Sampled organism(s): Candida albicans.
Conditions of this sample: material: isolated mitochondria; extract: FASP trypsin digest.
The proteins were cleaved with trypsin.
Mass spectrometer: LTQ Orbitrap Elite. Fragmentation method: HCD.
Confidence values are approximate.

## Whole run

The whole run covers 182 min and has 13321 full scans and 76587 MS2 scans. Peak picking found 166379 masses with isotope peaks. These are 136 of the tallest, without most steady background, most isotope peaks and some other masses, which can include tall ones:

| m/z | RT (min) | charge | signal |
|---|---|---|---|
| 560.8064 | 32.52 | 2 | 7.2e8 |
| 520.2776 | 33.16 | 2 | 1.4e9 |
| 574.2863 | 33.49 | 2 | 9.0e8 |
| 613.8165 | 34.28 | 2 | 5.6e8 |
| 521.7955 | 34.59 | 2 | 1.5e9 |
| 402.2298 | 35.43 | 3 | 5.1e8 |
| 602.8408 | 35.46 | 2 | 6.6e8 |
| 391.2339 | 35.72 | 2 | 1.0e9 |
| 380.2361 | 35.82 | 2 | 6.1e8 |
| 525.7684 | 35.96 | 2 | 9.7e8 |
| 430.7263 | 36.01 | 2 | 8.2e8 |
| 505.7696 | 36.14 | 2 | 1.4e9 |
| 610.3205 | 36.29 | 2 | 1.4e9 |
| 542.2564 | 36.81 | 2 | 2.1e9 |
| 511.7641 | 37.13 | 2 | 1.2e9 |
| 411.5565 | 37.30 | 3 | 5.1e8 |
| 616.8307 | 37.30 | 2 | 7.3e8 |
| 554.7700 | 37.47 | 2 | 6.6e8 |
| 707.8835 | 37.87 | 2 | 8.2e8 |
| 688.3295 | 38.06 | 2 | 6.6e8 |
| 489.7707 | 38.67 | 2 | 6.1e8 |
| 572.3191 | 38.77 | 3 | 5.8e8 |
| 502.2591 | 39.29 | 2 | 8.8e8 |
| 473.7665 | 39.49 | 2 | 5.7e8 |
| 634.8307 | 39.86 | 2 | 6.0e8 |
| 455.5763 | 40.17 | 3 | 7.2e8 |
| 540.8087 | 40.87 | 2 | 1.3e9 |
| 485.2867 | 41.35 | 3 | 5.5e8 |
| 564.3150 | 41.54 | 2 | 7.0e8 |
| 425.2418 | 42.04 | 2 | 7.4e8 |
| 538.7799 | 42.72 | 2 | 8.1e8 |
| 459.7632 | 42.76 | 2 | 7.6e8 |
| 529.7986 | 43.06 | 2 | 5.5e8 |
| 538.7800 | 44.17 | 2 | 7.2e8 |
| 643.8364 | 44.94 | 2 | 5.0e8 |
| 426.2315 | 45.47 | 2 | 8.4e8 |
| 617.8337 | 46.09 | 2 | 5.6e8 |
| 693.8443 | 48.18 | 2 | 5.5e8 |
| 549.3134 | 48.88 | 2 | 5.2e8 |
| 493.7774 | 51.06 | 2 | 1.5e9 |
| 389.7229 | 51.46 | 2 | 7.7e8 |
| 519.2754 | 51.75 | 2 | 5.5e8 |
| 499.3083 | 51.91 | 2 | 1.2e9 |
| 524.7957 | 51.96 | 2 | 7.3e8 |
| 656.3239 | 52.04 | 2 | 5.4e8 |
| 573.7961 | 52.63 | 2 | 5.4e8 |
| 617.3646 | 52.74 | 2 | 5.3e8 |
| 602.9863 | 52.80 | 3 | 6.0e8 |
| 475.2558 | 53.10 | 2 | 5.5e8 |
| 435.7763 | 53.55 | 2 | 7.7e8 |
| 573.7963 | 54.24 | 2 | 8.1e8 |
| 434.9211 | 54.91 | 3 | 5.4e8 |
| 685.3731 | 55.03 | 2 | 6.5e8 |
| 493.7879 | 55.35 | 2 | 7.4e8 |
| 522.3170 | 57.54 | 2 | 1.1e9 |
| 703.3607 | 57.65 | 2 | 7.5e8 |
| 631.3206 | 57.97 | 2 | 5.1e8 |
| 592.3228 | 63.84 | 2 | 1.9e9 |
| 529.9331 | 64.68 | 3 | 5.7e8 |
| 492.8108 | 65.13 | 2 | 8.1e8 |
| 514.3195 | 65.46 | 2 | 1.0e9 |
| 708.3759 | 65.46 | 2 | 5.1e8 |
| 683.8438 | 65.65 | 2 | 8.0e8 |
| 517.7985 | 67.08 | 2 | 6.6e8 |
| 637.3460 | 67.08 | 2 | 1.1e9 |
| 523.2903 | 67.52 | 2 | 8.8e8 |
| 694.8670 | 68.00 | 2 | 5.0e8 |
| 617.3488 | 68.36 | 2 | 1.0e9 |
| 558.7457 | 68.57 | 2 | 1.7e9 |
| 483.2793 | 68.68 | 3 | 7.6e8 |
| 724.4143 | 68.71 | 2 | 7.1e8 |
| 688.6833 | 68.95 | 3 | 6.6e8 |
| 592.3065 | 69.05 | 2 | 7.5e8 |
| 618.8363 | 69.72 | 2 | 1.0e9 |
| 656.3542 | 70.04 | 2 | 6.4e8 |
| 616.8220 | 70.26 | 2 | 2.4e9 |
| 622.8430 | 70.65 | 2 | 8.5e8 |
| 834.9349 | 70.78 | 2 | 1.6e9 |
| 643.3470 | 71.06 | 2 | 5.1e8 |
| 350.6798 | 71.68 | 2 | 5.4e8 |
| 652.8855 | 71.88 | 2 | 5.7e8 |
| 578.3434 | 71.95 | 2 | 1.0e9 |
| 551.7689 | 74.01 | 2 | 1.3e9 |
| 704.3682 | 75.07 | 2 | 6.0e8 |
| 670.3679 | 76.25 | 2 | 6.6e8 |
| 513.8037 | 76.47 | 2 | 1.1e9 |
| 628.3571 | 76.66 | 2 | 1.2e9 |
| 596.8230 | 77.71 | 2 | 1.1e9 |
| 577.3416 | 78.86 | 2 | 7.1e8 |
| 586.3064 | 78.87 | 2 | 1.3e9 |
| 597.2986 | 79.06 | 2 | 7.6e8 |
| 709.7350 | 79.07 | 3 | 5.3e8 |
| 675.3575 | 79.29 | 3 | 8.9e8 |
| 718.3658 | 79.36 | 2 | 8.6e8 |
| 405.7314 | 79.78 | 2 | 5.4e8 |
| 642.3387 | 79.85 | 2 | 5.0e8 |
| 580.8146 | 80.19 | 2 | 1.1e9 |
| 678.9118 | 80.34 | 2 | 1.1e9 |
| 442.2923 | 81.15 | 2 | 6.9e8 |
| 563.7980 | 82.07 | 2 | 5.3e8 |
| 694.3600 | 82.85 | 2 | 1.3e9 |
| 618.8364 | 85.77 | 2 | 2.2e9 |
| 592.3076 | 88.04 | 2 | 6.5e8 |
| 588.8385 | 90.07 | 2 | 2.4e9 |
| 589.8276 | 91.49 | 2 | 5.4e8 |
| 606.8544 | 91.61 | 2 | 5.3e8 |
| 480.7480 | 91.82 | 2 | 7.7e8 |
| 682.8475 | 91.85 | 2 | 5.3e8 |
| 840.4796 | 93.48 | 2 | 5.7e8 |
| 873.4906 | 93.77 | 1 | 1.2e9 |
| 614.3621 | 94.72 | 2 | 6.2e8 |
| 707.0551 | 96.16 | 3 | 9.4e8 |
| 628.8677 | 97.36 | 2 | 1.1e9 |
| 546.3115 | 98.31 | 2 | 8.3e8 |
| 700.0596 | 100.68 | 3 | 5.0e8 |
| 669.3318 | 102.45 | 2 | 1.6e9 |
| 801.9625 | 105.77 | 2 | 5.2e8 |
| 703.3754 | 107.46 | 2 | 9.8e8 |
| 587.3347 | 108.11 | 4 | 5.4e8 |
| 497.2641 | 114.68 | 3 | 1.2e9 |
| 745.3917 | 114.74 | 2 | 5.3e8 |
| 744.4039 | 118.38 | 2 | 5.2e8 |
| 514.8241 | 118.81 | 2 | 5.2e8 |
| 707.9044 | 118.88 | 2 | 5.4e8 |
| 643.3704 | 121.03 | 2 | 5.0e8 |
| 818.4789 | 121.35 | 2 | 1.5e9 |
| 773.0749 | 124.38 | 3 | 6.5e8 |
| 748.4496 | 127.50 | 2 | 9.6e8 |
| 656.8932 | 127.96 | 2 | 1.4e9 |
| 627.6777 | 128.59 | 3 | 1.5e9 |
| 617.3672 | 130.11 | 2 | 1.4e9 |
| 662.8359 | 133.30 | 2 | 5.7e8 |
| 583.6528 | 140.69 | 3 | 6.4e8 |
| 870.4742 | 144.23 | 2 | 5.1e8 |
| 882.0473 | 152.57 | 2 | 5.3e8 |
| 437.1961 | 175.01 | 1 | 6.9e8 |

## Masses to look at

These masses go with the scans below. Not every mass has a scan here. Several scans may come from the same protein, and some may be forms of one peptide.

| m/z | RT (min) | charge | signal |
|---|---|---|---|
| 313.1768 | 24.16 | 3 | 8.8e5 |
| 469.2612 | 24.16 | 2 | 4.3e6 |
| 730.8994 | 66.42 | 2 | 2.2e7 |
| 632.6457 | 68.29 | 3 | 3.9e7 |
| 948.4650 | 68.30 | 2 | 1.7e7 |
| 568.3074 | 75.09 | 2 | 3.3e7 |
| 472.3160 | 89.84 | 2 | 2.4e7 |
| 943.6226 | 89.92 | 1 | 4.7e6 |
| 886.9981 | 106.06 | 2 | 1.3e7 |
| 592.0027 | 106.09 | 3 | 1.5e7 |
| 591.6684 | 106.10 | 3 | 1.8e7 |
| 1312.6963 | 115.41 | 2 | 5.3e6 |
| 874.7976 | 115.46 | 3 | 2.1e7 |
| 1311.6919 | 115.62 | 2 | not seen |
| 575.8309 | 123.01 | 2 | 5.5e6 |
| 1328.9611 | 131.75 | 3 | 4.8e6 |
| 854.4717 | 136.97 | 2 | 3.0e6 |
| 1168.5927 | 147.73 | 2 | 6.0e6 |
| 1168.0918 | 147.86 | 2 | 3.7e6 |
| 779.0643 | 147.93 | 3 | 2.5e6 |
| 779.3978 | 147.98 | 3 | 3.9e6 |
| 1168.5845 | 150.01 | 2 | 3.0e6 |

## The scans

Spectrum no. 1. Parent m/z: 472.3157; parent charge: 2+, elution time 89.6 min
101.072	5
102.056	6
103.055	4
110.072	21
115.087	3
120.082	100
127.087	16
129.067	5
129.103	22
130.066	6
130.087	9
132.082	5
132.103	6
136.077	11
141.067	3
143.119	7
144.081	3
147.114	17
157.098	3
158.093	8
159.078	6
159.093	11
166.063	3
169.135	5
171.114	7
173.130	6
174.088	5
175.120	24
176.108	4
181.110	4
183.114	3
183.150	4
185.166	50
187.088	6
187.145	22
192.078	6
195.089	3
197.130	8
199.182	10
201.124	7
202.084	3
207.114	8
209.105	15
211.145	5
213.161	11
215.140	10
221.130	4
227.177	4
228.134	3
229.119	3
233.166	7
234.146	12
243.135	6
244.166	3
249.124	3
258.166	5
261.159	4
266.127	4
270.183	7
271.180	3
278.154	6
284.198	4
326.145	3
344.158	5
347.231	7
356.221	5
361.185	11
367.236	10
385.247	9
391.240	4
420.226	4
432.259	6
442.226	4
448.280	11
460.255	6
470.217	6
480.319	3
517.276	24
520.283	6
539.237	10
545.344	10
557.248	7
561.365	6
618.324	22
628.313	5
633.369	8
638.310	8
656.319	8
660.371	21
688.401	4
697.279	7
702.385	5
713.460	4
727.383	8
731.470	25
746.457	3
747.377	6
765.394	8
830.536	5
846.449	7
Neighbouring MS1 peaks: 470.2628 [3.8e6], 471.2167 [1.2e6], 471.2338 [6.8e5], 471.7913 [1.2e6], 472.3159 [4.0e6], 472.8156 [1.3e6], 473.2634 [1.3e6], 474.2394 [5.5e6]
Peak annotations: 147.114 y1 | 234.146 y2 | 347.231 y3 | 448.280 y4 | 561.365 y5 | 731.470 y7 | 830.536 y8 | 213.161 b2 | 270.183 b3 | 129.103 y1-H2O | 130.087 y1-NH3 | 713.460 y7-H2O | 185.166 a2
Putative peptide: LVGLITLSK - 0.99
Protein: Cystathionine beta-synthase (CYS4, Q59T95)

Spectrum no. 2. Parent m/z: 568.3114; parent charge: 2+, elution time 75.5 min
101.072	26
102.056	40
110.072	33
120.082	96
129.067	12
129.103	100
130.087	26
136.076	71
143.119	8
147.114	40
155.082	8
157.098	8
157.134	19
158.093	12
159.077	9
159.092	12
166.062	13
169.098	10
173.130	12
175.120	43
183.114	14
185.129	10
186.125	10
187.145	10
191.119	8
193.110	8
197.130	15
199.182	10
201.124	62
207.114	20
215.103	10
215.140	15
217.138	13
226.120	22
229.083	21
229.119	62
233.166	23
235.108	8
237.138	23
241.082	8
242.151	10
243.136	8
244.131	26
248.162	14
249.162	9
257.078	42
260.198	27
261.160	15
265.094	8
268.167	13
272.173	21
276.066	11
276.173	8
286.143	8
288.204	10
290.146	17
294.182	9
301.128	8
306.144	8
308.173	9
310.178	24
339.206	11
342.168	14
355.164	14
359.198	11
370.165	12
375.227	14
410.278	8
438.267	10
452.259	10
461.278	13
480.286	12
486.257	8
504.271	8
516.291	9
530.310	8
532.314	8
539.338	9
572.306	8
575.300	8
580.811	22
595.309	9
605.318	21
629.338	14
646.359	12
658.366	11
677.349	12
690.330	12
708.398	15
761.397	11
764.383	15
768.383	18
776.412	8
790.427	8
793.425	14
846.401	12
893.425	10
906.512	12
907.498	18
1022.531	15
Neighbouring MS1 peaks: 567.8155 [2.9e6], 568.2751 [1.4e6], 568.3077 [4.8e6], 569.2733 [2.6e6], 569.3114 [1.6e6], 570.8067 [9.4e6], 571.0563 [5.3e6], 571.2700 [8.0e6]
Peak annotations: 147.114 y1 | 260.198 y2 | 461.278 y5 | 532.314 y6 | 646.359 y7 | 793.425 y8 | 906.512 y9 | 229.119 b2 | 129.103 y1-H2O | 130.087 y1-NH3 | 629.338 y7-NH3 | 201.124 a2 | 102.056 immonium E | 120.082 immonium F
Putative peptide: VELFNAGGSIK isolated at M+1 - 0.90
Protein: Cystathionine beta-synthase (CYS4, Q59T95)

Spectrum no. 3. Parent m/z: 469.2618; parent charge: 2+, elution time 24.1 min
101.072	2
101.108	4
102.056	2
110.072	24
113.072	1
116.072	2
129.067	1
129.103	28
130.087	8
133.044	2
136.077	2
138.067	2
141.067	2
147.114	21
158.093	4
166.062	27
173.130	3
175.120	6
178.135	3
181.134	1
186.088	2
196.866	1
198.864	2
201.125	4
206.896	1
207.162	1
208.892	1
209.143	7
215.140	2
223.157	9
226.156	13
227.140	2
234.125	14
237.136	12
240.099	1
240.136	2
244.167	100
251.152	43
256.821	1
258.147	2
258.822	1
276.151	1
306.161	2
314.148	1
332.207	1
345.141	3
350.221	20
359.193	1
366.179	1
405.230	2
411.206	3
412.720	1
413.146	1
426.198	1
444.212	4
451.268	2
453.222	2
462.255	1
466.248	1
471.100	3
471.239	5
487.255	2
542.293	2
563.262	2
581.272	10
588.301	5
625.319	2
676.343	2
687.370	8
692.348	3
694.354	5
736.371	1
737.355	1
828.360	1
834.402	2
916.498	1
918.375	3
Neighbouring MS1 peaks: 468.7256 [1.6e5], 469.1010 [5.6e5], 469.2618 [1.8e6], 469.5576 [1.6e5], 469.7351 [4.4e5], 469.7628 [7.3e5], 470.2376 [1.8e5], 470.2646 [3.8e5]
Peak annotations: 147.114 y1 | 244.167 y2 | 359.193 y3 | 487.255 y5 | 588.301 y6 | 687.370 y7 | 412.720 y8 2+ | 251.152 b2 | 350.221 b3 | 451.268 b4 | 694.354 b7 | 129.103 y1-H2O | 130.087 y1-NH3 | 226.156 y2-H2O | 227.140 y2-NH3 | 332.207 b3-H2O | 676.343 b7-H2O | 223.157 a2 | 101.072 int. GA-CO | 129.067 int. GA | 173.130 int. VT-CO | 201.125 int. VT | 209.143 int. HV-CO | 237.136 int. HV | 240.136 int. VTG-H2O | 258.147 int. VTG | 345.141 int. TGAD | 101.108 immonium K | 110.072 immonium H
Putative peptide: IHVTGADPK - 0.99
Protein: Cystathionine beta-synthase (CYS4, Q59T95)

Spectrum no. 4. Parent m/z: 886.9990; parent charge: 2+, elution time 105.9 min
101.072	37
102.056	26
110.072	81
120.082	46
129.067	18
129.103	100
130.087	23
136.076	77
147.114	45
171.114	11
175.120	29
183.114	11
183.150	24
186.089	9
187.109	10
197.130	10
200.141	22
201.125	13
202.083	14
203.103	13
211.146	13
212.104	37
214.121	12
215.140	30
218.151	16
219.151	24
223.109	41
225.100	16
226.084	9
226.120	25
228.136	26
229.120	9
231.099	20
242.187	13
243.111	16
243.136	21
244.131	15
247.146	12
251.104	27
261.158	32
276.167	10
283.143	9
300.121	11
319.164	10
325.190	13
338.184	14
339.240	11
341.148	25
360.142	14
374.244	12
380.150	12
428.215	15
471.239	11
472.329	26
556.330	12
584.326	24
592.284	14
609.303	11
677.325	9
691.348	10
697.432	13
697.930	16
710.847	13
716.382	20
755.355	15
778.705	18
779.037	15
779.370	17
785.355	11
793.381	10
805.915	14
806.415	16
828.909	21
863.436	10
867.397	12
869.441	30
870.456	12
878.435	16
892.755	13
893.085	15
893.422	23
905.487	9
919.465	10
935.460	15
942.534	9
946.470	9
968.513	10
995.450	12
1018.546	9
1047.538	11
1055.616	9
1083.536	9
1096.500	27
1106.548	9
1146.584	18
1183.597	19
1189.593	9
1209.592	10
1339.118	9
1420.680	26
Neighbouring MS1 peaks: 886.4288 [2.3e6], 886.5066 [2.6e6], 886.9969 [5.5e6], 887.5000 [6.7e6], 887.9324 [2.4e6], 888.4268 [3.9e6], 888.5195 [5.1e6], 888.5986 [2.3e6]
Peak annotations: 147.114 y1 | 261.158 y2 | 374.244 y3 | 942.534 y9 | 1055.616 y10 | 697.432 y13 2+ | 251.104 b2 | 380.150 b3 | 1047.538 b9 | 129.103 y1-H2O | 130.087 y1-NH3 | 244.131 y2-NH3 | 223.109 a2 | 102.056 immonium E | 136.076 immonium Y | 697.930 y13 2+ M+1
Putative peptide: SYEPIKLDTPLAALNK - 0.99
Protein: Cystathionine beta-synthase (CYS4, Q59T95)

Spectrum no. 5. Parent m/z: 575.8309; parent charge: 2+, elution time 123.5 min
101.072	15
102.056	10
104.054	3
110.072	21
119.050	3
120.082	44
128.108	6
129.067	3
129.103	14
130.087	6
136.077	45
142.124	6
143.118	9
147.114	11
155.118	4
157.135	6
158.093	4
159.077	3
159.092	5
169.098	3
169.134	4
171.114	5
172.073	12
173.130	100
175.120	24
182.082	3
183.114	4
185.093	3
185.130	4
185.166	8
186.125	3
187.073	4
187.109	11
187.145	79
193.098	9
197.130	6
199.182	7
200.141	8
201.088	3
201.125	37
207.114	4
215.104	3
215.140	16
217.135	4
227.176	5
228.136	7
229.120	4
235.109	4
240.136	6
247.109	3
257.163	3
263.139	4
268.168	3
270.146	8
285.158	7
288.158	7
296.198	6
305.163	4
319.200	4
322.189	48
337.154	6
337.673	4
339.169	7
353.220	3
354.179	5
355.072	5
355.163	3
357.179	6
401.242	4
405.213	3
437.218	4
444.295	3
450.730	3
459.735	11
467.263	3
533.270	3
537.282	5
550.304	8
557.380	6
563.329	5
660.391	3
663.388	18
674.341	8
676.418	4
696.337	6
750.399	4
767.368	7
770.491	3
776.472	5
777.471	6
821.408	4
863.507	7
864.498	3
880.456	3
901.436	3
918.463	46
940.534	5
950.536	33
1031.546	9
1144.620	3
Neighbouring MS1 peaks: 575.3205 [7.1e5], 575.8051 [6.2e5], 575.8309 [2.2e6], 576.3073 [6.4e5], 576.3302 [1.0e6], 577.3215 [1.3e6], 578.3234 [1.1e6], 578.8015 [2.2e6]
Peak annotations: 175.120 y1 | 322.189 y2 | 437.218 y3 | 550.304 y4 | 663.388 y5 | 776.472 y6 | 863.507 y7 | 950.536 y8 | 201.125 b2 | 288.158 b3 | 158.093 y1-NH3 | 305.163 y2-NH3 | 533.270 y4-NH3 | 467.263 y8-NH3 2+ | 183.114 b2-H2O | 270.146 b3-H2O | 357.179 b4-H2O | 173.130 a2 | 401.242 int. ISSI | 120.082 immonium F
Putative peptide: SISSIIIDFR - 0.99
Protein: Cystathionine beta-synthase (CYS4, Q59T95)

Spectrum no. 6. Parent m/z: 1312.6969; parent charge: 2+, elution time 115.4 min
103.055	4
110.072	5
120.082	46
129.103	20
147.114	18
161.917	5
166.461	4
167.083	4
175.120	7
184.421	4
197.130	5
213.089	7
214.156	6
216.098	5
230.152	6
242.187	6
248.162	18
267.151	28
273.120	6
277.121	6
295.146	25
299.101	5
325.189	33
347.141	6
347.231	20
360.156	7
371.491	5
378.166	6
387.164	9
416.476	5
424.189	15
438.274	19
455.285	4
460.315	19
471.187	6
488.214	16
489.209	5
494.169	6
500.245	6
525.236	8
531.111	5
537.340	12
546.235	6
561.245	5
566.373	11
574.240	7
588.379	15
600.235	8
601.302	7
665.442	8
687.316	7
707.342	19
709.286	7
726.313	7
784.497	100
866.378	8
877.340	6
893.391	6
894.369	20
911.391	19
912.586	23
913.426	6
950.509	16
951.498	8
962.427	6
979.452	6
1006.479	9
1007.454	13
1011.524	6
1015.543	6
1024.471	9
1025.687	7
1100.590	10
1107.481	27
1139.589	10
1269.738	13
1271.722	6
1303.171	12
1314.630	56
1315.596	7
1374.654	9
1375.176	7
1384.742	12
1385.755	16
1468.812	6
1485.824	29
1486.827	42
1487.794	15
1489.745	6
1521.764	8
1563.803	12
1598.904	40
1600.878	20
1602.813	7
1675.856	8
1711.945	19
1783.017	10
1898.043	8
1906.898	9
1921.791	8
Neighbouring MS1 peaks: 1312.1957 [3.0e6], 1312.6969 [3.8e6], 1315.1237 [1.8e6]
Peak annotations: 147.114 y1 | 248.162 y2 | 347.231 y3 | 460.315 y4 | 588.379 y5 | 784.497 y7 | 912.586 y8 | 1025.687 y9 | 1269.738 y11 | 1485.824 y13 | 1598.904 y14 | 1783.017 y16 | 295.146 b2 | 424.189 b3 | 525.236 b4 | 726.313 b6 | 911.391 b8 | 1024.471 b9 | 129.103 y1-H2O | 230.152 y2-H2O | 1468.812 y13-NH3 | 709.286 b6-NH3 | 893.391 b8-H2O | 894.369 b8-NH3 | 1006.479 b9-H2O | 1007.454 b9-NH3 | 267.151 a2 | 1303.171 parent-NH3 2+ | 197.130 int. PV | 216.098 int. TN | 242.187 int. LK | 273.120 int. SNA | 277.121 int. FE | 325.189 int. PVQ | 360.156 int. FET-H2O | 378.166 int. FET | 387.164 int. NSNA | 438.274 int. PVQI | 537.340 int. PVQIV | 120.082 immonium F | 1486.827 y13 M+1
Putative peptide: FFETNSNAIITDDELKPVQIVTK isolated at M+2 - 0.99
Protein: Cystathionine beta-synthase (CYS4, Q59T95)

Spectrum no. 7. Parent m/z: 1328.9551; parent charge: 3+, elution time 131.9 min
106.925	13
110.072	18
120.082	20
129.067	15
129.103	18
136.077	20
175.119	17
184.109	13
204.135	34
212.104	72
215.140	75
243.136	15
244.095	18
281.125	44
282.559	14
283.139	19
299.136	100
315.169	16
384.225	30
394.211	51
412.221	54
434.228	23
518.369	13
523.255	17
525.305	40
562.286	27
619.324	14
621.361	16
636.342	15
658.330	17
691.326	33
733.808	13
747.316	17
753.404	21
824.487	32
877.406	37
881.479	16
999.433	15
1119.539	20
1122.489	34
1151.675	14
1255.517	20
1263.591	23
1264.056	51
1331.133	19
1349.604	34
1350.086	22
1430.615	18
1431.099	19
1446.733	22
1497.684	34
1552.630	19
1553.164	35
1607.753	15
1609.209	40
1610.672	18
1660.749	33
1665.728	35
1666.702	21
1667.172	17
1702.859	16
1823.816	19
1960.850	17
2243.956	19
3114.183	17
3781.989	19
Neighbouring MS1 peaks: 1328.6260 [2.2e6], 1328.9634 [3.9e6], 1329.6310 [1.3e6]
Peak annotations: 204.135 y2 | 434.228 y4 | 562.286 y5 | 691.326 y6 | 877.406 y7 | 1119.539 y9 | 1497.684 y13 | 1660.749 y14 | 1823.816 y15 | 1960.850 y16 | 2243.956 y19 | 1122.489 y19 2+ | 1264.056 y22 2+ | 1349.604 y24 2+ | 1431.099 y25 2+ | 1609.209 y28 2+ | 1665.728 y29 2+ | 243.136 b2 | 129.103 y1-H2O | 315.169 y3-H2O | 523.255 b5-H2O | 636.342 b6-H2O | 1263.591 b23-H2O 2+ | 215.140 a2 | 184.109 int. PN-CO | 212.104 int. PN | 244.095 int. DQ | 281.125 int. PNS-H2O | 283.139 int. NPA | 299.136 int. PNS | 412.221 int. IPNS | 525.305 int. PNSII | 110.072 immonium H | 136.077 immonium Y
Putative peptide: EIPNSIILDQYGNPAN[Deamidated]PDAHYYGTGYEIWEQTEGK isolated at M+1 - 0.90
Protein: Cystathionine beta-synthase (CYS4, Q59T95)

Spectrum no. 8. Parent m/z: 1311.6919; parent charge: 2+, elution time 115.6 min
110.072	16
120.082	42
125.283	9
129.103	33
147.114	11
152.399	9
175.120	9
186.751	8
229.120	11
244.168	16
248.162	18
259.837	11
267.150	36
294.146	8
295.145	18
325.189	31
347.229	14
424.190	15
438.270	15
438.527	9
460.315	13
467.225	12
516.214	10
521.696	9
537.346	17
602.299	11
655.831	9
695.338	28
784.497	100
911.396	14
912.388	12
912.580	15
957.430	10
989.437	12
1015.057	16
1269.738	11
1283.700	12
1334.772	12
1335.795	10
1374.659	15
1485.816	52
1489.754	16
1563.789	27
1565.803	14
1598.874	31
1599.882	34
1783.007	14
Peak annotations: 147.114 y1 | 248.162 y2 | 347.229 y3 | 460.315 y4 | 784.497 y7 | 912.580 y8 | 1269.738 y11 | 1485.816 y13 | 1783.007 y16 | 295.145 b2 | 424.190 b3 | 911.396 b8 | 129.103 y1-H2O | 267.150 a2 | 325.189 int. PVQ | 438.270 int. PVQI | 537.346 int. PVQIV | 120.082 immonium F
Putative peptide: FFETNSNAIITDDELKPVQIVTK - 0.99
Protein: Cystathionine beta-synthase (CYS4, Q59T95)

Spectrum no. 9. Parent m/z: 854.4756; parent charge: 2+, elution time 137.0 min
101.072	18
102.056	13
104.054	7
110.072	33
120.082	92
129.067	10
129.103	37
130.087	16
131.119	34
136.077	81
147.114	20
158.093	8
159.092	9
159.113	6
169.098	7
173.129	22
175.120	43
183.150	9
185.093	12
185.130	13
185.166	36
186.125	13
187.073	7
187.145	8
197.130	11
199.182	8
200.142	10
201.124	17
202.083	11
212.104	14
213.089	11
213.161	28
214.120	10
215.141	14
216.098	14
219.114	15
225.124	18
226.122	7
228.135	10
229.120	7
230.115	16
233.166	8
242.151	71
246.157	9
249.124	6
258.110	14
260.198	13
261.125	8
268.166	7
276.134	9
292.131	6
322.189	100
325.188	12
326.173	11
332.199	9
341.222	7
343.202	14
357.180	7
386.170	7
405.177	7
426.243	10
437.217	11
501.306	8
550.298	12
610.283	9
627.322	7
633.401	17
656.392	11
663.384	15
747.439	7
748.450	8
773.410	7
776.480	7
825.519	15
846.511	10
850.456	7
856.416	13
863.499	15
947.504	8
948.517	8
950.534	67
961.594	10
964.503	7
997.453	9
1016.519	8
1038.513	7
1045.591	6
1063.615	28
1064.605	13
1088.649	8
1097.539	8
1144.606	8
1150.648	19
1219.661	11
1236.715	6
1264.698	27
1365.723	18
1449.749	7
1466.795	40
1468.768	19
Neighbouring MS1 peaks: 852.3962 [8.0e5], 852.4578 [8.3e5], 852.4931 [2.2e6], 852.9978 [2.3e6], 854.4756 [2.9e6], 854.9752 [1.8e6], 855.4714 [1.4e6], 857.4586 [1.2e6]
Against scan 5, this peptide measures about 557.29 Da heavier. The peaks in common include scan 5's y1, y2, y3, y4, y5, y6, y7 and y8.
Peak annotations: 175.120 y1 | 322.189 y2 | 437.217 y3 | 550.298 y4 | 663.384 y5 | 776.480 y6 | 863.499 y7 | 950.534 y8 | 1063.615 y9 | 1150.648 y10 | 1264.698 y11 | 1466.795 y13 | 242.151 b2 | 343.202 b3 | 158.093 y1-NH3 | 1449.749 y13-NH3 | 225.124 b2-NH3 | 325.188 b3-H2O | 326.173 b3-NH3 | 426.243 b4-H2O | 627.322 b6-H2O | 173.129 int. SI-CO | 201.124 int. SI | 202.083 int. NS | 212.104 int. QT-H2O | 216.098 int. TN | 229.120 int. ID | 230.115 int. QT | 101.072 immonium Q | 120.082 immonium F
Putative peptide: IQTTNSISSIIIDFR - 0.99
Protein: Cystathionine beta-synthase (CYS4, Q59T95)

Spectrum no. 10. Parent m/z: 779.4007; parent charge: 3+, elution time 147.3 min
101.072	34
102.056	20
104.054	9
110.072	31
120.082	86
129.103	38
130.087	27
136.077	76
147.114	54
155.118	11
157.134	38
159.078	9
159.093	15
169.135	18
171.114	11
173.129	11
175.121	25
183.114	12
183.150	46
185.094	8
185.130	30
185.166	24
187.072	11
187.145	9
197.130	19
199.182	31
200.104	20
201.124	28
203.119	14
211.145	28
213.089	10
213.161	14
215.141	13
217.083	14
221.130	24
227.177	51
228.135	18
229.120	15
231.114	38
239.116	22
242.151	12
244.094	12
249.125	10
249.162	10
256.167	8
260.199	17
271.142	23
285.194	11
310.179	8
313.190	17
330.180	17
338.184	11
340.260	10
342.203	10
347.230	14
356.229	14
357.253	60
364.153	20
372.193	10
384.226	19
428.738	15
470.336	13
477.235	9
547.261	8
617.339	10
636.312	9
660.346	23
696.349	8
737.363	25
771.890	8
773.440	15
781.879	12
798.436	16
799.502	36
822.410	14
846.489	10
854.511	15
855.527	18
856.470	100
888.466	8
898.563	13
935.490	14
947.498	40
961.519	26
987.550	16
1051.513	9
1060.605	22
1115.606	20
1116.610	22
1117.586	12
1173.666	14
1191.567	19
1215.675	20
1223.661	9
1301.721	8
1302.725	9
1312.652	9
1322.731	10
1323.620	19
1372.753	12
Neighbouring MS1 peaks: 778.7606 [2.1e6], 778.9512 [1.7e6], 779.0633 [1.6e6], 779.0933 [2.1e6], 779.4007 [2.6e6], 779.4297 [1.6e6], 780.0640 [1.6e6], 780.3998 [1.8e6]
Peak annotations: 175.121 y1 | 547.261 y5 | 660.346 y6 | 856.470 y8 | 428.738 y8 2+ | 249.125 b2 | 364.153 b3 | 477.235 b4 | 231.114 b2-H2O | 221.130 a2 | 101.072 immonium Q | 120.082 immonium F
Putative peptide: TFDLLQSNGFDQLPVLNNSGR isolated at M+1 - 0.80
Protein: Cystathionine beta-synthase (CYS4, Q59T95), if the peptide is right

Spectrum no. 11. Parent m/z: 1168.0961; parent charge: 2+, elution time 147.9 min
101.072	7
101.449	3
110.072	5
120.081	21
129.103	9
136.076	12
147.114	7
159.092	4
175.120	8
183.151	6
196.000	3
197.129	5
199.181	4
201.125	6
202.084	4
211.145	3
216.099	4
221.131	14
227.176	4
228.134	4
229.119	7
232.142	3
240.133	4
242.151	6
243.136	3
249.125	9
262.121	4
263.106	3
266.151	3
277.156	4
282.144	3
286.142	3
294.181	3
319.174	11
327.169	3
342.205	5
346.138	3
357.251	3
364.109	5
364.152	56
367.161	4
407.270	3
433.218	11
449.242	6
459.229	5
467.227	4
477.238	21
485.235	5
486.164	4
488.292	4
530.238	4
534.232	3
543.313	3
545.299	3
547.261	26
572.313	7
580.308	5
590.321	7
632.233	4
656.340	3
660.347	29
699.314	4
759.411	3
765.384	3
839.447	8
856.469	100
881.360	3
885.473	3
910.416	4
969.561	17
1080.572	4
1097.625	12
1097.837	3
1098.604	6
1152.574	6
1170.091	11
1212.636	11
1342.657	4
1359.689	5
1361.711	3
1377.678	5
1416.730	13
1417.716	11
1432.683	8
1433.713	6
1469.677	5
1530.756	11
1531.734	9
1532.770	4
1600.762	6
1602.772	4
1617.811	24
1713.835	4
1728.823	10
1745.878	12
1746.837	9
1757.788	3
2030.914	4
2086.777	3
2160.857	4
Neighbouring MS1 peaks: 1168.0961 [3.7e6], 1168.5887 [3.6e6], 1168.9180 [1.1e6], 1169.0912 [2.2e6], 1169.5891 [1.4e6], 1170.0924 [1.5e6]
Peak annotations: 175.120 y1 | 232.142 y2 | 319.174 y3 | 433.218 y4 | 547.261 y5 | 660.347 y6 | 759.411 y7 | 856.469 y8 | 969.561 y9 | 1097.625 y10 | 1212.636 y11 | 1416.730 y13 | 1530.756 y14 | 1617.811 y15 | 1745.878 y16 | 249.125 b2 | 364.152 b3 | 477.238 b4 | 590.321 b5 | 530.238 y5-NH3 | 839.447 y8-NH3 | 1080.572 y10-NH3 | 1600.762 y15-NH3 | 1728.823 y16-NH3 | 346.138 b3-H2O | 459.229 b4-H2O | 572.313 b5-H2O | 221.131 a2 | 449.242 a4 | 183.151 int. LP-CO | 197.129 int. PV | 199.181 int. LL-CO | 201.125 int. DL-CO | 202.084 int. SN | 211.145 int. LP | 216.099 int. QS | 227.176 int. LL | 228.134 int. LN | 229.119 int. DL | 242.151 int. LQ | 263.106 int. FD | 342.205 int. DLL | 101.072 immonium Q | 120.081 immonium F
Putative peptide: TFDLLQSNGFDQLPVLNNSGR - 0.99
Protein: Cystathionine beta-synthase (CYS4, Q59T95)

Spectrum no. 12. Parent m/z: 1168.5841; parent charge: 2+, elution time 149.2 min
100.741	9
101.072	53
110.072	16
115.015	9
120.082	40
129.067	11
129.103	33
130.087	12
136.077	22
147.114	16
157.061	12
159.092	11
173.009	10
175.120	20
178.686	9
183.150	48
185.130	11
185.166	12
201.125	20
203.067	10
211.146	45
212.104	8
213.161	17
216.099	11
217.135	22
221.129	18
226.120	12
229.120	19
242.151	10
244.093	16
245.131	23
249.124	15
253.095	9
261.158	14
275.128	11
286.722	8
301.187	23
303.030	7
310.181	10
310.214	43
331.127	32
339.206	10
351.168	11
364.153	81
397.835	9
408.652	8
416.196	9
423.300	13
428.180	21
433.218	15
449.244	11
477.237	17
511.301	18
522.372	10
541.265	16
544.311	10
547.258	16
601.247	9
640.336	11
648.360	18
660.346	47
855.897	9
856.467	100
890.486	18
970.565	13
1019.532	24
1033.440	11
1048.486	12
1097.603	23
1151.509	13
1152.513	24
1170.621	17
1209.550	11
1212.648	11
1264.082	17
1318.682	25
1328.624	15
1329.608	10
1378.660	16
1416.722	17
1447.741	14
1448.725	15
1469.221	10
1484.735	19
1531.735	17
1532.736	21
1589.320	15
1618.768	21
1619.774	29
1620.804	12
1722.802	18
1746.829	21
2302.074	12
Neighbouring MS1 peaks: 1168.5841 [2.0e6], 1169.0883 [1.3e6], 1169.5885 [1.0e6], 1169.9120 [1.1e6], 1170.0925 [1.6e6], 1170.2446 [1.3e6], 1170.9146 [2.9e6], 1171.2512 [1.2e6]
Relative to scan 11, the neutral mass is about 0.98 Da heavier. Recurring here: scan 11's y1, y4, y5, y6, y8, y10, y11 and y13. Moved by the same mass: that scan's y14 to 1531.735, y15 to 1618.768, y16 to 1746.829.
Peak annotations: 175.120 y1 | 433.218 y4 | 547.258 y5 | 660.346 y6 | 856.467 y8 | 1097.603 y10 | 1212.648 y11 | 1416.722 y13 | 1531.735 y14 | 1618.768 y15 | 1746.829 y16 | 249.124 b2 | 364.153 b3 | 477.237 b4 | 416.196 y4-NH3 | 221.129 a2 | 449.244 a4 | 310.214 int. LPV | 331.127 int. QSN[Deamidated] | 339.206 int. QLP | 423.300 int. LPVL | 101.072 immonium Q | 120.082 immonium F | 1532.736 y14 M+1 | 1619.774 y15 M+1
Putative peptide: TFDLLQSN[Deamidated]GFDQLPVLNNSGR - 0.99
Protein: Cystathionine beta-synthase (CYS4, Q59T95)

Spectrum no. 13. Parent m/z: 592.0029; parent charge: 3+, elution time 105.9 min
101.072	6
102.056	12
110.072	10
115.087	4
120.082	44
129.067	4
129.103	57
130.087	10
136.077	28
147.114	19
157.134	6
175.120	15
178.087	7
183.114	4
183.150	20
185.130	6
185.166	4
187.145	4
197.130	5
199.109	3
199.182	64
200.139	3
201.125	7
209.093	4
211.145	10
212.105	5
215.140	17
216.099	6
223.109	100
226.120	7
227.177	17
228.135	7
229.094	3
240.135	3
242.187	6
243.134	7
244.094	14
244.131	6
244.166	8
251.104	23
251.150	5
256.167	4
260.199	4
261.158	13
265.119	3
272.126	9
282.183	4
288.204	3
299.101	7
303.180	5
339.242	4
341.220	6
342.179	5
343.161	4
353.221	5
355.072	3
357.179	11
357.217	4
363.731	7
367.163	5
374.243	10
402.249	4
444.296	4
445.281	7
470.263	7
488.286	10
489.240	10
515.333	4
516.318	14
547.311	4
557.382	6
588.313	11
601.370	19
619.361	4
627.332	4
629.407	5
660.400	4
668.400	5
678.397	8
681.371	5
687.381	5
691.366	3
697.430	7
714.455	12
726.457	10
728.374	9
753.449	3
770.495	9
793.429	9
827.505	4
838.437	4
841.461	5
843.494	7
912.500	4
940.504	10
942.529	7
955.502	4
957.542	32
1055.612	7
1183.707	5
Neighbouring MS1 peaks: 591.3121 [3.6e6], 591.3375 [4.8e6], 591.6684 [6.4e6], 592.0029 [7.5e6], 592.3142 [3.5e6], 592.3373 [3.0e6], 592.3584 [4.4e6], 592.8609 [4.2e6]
Peak annotations: 147.114 y1 | 261.158 y2 | 374.243 y3 | 445.281 y4 | 516.318 y5 | 629.407 y6 | 726.457 y7 | 363.731 y7 2+ | 827.505 y8 | 942.529 y9 | 1055.612 y10 | 1183.707 y11 | 697.430 y13 2+ | 843.494 y15 2+ | 251.104 b2 | 129.103 y1-H2O | 130.087 y1-NH3 | 244.131 y2-NH3 | 357.217 y3-NH3 | 223.109 a2 | 256.167 int. LAA | 282.183 int. PLA | 339.242 int. PIK | 353.221 int. PLAA | 668.400 int. PIKLDT | 102.056 immonium E | 136.077 immonium Y
Putative peptide: SYEPIKLDTPLAALNK isolated at M+1 - 0.99
Protein: Cystathionine beta-synthase (CYS4, Q59T95)

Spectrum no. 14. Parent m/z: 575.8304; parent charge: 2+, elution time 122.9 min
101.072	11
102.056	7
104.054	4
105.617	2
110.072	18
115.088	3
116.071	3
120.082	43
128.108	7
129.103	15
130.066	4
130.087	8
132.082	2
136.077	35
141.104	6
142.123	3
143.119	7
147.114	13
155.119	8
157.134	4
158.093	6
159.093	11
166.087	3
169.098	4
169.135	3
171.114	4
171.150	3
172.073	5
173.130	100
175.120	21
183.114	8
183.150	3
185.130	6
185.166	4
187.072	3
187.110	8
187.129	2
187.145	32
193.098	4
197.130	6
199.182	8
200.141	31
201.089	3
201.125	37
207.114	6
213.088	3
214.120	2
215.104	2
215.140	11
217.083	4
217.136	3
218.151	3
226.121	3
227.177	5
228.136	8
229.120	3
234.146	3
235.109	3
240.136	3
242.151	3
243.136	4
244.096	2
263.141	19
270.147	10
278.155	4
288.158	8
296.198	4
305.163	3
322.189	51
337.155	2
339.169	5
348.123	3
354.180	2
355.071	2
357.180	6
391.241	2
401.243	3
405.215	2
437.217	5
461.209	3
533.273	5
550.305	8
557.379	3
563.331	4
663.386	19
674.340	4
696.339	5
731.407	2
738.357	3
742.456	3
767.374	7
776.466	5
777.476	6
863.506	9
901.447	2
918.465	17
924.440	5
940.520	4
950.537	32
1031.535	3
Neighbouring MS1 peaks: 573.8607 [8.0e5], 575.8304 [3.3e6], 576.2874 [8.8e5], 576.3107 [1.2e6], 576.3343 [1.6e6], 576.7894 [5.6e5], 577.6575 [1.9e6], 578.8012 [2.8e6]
Same precursor as scan 5. The peaks in common include that scan's y1, y2, y3, y4, y5, y6, y7 and y8.
Peak annotations: 175.120 y1 | 322.189 y2 | 437.217 y3 | 550.305 y4 | 663.386 y5 | 776.466 y6 | 863.506 y7 | 950.537 y8 | 201.125 b2 | 288.158 b3 | 158.093 y1-NH3 | 305.163 y2-NH3 | 533.273 y4-NH3 | 183.114 b2-H2O | 270.147 b3-H2O | 357.180 b4-H2O | 173.130 a2 | 199.182 int. II-CO | 227.177 int. II | 229.120 int. ID | 401.243 int. ISSI | 120.082 immonium F
Putative peptide: SISSIIIDFR - 0.99
Protein: Cystathionine beta-synthase (CYS4, Q59T95)

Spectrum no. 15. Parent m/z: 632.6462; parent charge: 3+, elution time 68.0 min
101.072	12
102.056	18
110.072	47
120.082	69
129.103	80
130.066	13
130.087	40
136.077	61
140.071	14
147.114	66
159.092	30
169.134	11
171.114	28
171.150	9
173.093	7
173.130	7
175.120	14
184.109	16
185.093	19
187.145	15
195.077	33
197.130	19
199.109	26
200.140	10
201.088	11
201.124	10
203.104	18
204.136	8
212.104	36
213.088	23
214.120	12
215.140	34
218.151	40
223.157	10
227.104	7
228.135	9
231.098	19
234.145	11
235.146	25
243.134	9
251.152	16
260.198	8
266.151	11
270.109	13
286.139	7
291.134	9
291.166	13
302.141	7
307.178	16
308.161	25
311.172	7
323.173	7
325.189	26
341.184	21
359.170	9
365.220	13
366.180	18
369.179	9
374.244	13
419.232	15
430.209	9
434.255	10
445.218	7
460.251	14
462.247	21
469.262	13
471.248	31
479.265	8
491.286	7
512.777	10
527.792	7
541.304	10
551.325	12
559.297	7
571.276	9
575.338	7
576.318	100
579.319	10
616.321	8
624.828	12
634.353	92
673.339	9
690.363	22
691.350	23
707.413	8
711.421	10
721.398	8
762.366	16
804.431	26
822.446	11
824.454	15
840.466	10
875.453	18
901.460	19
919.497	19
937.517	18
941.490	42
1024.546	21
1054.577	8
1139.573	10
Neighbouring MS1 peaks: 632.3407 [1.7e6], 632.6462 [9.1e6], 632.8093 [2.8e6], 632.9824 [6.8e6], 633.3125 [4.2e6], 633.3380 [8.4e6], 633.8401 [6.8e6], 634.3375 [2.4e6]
Peak annotations: 147.114 y1 | 218.151 y2 | 374.244 y4 | 711.421 y7 | 840.466 y8 | 937.517 y9 | 469.262 y9 2+ | 1024.546 y10 | 512.777 y10 2+ | 1139.573 y11 | 199.109 b2 | 571.276 b6 | 129.103 y1-H2O | 130.087 y1-NH3 | 200.140 y2-H2O | 201.124 y2-NH3 | 822.446 y8-H2O | 919.497 y9-H2O | 171.114 a2 | 228.135 int. GVA | 102.056 immonium E | 110.072 immonium H | 159.092 immonium W
Putative peptide: TPTEAAWDSPESHIGVAK - 0.99
Protein: Cystathionine beta-synthase (CYS4, Q59T95)
Likely also present: NPLHIDPNFAK [z=2] - 212.104 b2 | 325.189 b3 | 365.220 y3 | 462.247 b4 | 479.265 y4 | 575.338 b5 | 576.318 y5 | 690.363 b6 | 691.350 y6 | 804.431 y7 | 901.460 b8 | 941.490 y8 | 1054.577 y9

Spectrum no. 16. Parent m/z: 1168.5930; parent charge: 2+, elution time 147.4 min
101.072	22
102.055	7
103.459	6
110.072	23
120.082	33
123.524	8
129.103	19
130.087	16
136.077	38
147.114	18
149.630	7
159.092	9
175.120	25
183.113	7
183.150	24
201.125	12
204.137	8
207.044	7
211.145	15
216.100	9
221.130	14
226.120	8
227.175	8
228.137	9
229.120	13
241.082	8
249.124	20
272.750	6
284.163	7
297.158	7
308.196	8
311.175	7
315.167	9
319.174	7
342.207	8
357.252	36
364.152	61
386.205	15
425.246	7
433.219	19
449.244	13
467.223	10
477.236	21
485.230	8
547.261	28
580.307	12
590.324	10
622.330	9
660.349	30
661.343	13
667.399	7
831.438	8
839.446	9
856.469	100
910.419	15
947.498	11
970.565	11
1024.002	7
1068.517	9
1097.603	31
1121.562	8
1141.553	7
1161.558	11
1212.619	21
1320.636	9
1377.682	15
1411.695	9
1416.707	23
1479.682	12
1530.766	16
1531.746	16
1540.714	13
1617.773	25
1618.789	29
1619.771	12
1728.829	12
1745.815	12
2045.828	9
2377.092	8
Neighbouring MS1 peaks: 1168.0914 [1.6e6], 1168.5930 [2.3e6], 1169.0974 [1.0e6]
Same precursor as scan 12, but 2 min earlier. Shared peaks include that scan's y1, y4, y5, y6, y8, y10, y14 and y15.
Peak annotations: 175.120 y1 | 319.174 y3 | 433.219 y4 | 547.261 y5 | 660.349 y6 | 856.469 y8 | 1097.603 y10 | 1531.746 y14 | 1618.789 y15 | 249.124 b2 | 364.152 b3 | 477.236 b4 | 590.324 b5 | 839.446 y8-NH3 | 1728.829 y16-H2O | 221.130 a2 | 449.244 a4 | 183.150 int. LP-CO | 201.125 int. DL-CO | 211.145 int. LP | 216.100 int. QS | 227.175 int. LL | 228.137 int. LN | 229.120 int. DL | 342.207 int. DLL | 101.072 immonium Q | 120.082 immonium F
Putative peptide: TFDLLQSN[Deamidated]GFDQLPVLNNSGR - 0.80; else TFDLLQSNGFDQLPVLNNSGR isolated at M+1 - 0.10
The 1 Da shift has two readings: isotope or deamidation.
Protein: Cystathionine beta-synthase (CYS4, Q59T95)

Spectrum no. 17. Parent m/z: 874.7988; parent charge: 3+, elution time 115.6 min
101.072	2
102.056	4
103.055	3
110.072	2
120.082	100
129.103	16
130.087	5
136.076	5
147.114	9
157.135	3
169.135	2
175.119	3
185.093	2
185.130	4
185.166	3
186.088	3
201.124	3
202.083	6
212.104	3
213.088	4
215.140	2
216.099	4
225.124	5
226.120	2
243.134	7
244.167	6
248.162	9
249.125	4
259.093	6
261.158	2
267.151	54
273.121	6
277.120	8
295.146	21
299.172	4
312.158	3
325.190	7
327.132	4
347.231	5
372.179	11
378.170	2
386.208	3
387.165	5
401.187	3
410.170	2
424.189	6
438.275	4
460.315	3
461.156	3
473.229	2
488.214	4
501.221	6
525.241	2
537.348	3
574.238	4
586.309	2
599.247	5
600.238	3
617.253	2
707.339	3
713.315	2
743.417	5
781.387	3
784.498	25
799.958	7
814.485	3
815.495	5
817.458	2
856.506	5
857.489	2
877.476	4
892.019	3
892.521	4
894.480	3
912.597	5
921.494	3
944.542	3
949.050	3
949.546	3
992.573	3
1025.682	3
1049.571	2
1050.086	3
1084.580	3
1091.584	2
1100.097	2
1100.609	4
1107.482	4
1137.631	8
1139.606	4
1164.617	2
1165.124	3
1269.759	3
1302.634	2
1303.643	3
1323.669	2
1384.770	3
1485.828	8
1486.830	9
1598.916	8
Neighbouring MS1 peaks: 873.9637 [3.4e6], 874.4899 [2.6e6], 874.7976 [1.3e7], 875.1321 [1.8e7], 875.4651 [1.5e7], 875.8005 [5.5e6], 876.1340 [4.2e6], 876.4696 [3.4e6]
Same neutral mass as scan 8, in a different charge state and at about the same time. Shared peaks include scan 8's y1, y2, y3, y4, y7, y8, y11 and y13.
Peak annotations: 147.114 y1 | 248.162 y2 | 347.231 y3 | 460.315 y4 | 784.498 y7 | 912.597 y8 | 1025.682 y9 | 1269.759 y11 | 1384.770 y12 | 1485.828 y13 | 743.417 y13 2+ | 1598.916 y14 | 799.958 y14 2+ | 856.506 y15 2+ | 892.019 y16 2+ | 949.050 y17 2+ | 992.573 y18 2+ | 1049.571 y19 2+ | 1100.097 y20 2+ | 1164.617 y21 2+ | 295.146 b2 | 424.189 b3 | 525.241 b4 | 129.103 y1-H2O | 130.087 y1-NH3 | 1091.584 y20-NH3 2+ | 267.151 a2 | 157.135 int. AI-CO | 185.130 int. AI | 186.088 int. NA | 201.124 int. VT | 202.083 int. NS | 215.140 int. IT | 216.099 int. TN | 225.124 int. EL-H2O | 243.134 int. EL | 249.125 int. FE-CO | 273.121 int. SNA | 277.120 int. FE | 299.172 int. NAI | 325.190 int. PVQ | 378.170 int. FET | 386.208 int. SNAI | 387.165 int. NSNA | 438.275 int. PVQI | 461.156 int. TDDE | 101.072 immonium Q | 102.056 immonium E | 120.082 immonium F | 892.521 y16 2+ M+1 | 949.546 y17 2+ M+1 | 1165.124 y21 2+ M+1 | 1486.830 y13 M+1
Putative peptide: FFETNSNAIITDDELKPVQIVTK - 0.99
Protein: Cystathionine beta-synthase (CYS4, Q59T95)

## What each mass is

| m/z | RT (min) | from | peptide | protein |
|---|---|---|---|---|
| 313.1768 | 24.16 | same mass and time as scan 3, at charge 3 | IHVTGADPK | CYS4 |
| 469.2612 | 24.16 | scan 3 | IHVTGADPK | CYS4 |
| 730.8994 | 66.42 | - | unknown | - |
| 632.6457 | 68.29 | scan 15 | TPTEAAWDSPESHIGVAK | CYS4 |
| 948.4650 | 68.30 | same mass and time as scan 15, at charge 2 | TPTEAAWDSPESHIGVAK | CYS4 |
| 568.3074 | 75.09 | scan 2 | VELFNAGGSIK isolated at M+1 | CYS4 |
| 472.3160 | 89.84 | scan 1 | LVGLITLSK | CYS4 |
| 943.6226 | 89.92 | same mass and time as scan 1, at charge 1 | LVGLITLSK | CYS4 |
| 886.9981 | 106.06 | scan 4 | SYEPIKLDTPLAALNK | CYS4 |
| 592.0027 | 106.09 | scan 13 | SYEPIKLDTPLAALNK isolated at M+1 | CYS4 |
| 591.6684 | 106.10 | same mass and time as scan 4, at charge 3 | SYEPIKLDTPLAALNK | CYS4 |
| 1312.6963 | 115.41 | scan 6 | FFETNSNAIITDDELKPVQIVTK isolated at M+2 | CYS4 |
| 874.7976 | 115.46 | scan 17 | FFETNSNAIITDDELKPVQIVTK | CYS4 |
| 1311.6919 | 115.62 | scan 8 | FFETNSNAIITDDELKPVQIVTK | CYS4 |
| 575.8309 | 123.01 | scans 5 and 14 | SISSIIIDFR | CYS4 |
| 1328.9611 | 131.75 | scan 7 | EIPNSIILDQYGNPAN[Deamidated]PDAHYYGTGYEIWEQTEGK isolated at M+1 | CYS4 |
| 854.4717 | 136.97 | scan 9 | IQTTNSISSIIIDFR | CYS4 |
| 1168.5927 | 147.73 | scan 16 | TFDLLQSN[Deamidated]GFDQLPVLNNSGR (uncertain) | CYS4 |
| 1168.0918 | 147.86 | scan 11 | TFDLLQSNGFDQLPVLNNSGR | CYS4 |
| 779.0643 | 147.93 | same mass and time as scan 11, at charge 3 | TFDLLQSNGFDQLPVLNNSGR | CYS4 |
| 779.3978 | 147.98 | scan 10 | TFDLLQSNGFDQLPVLNNSGR isolated at M+1 (uncertain) | CYS4, if the peptide is right |
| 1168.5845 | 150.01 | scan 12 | TFDLLQSN[Deamidated]GFDQLPVLNNSGR | CYS4 |

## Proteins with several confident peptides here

- Scans 1, 2, 3, 4, 5, 6, 7, 8, 9, 11, 12, 13, 14, 15, 16 and 17: 10 peptides of Cystathionine beta-synthase (CYS4, Q59T95). These scans cover residues 43-53, 125-142, 147-181, 209-217, 371-400, 410-424 and 445-483 of its 496 residues. Scan 10 may belong here too.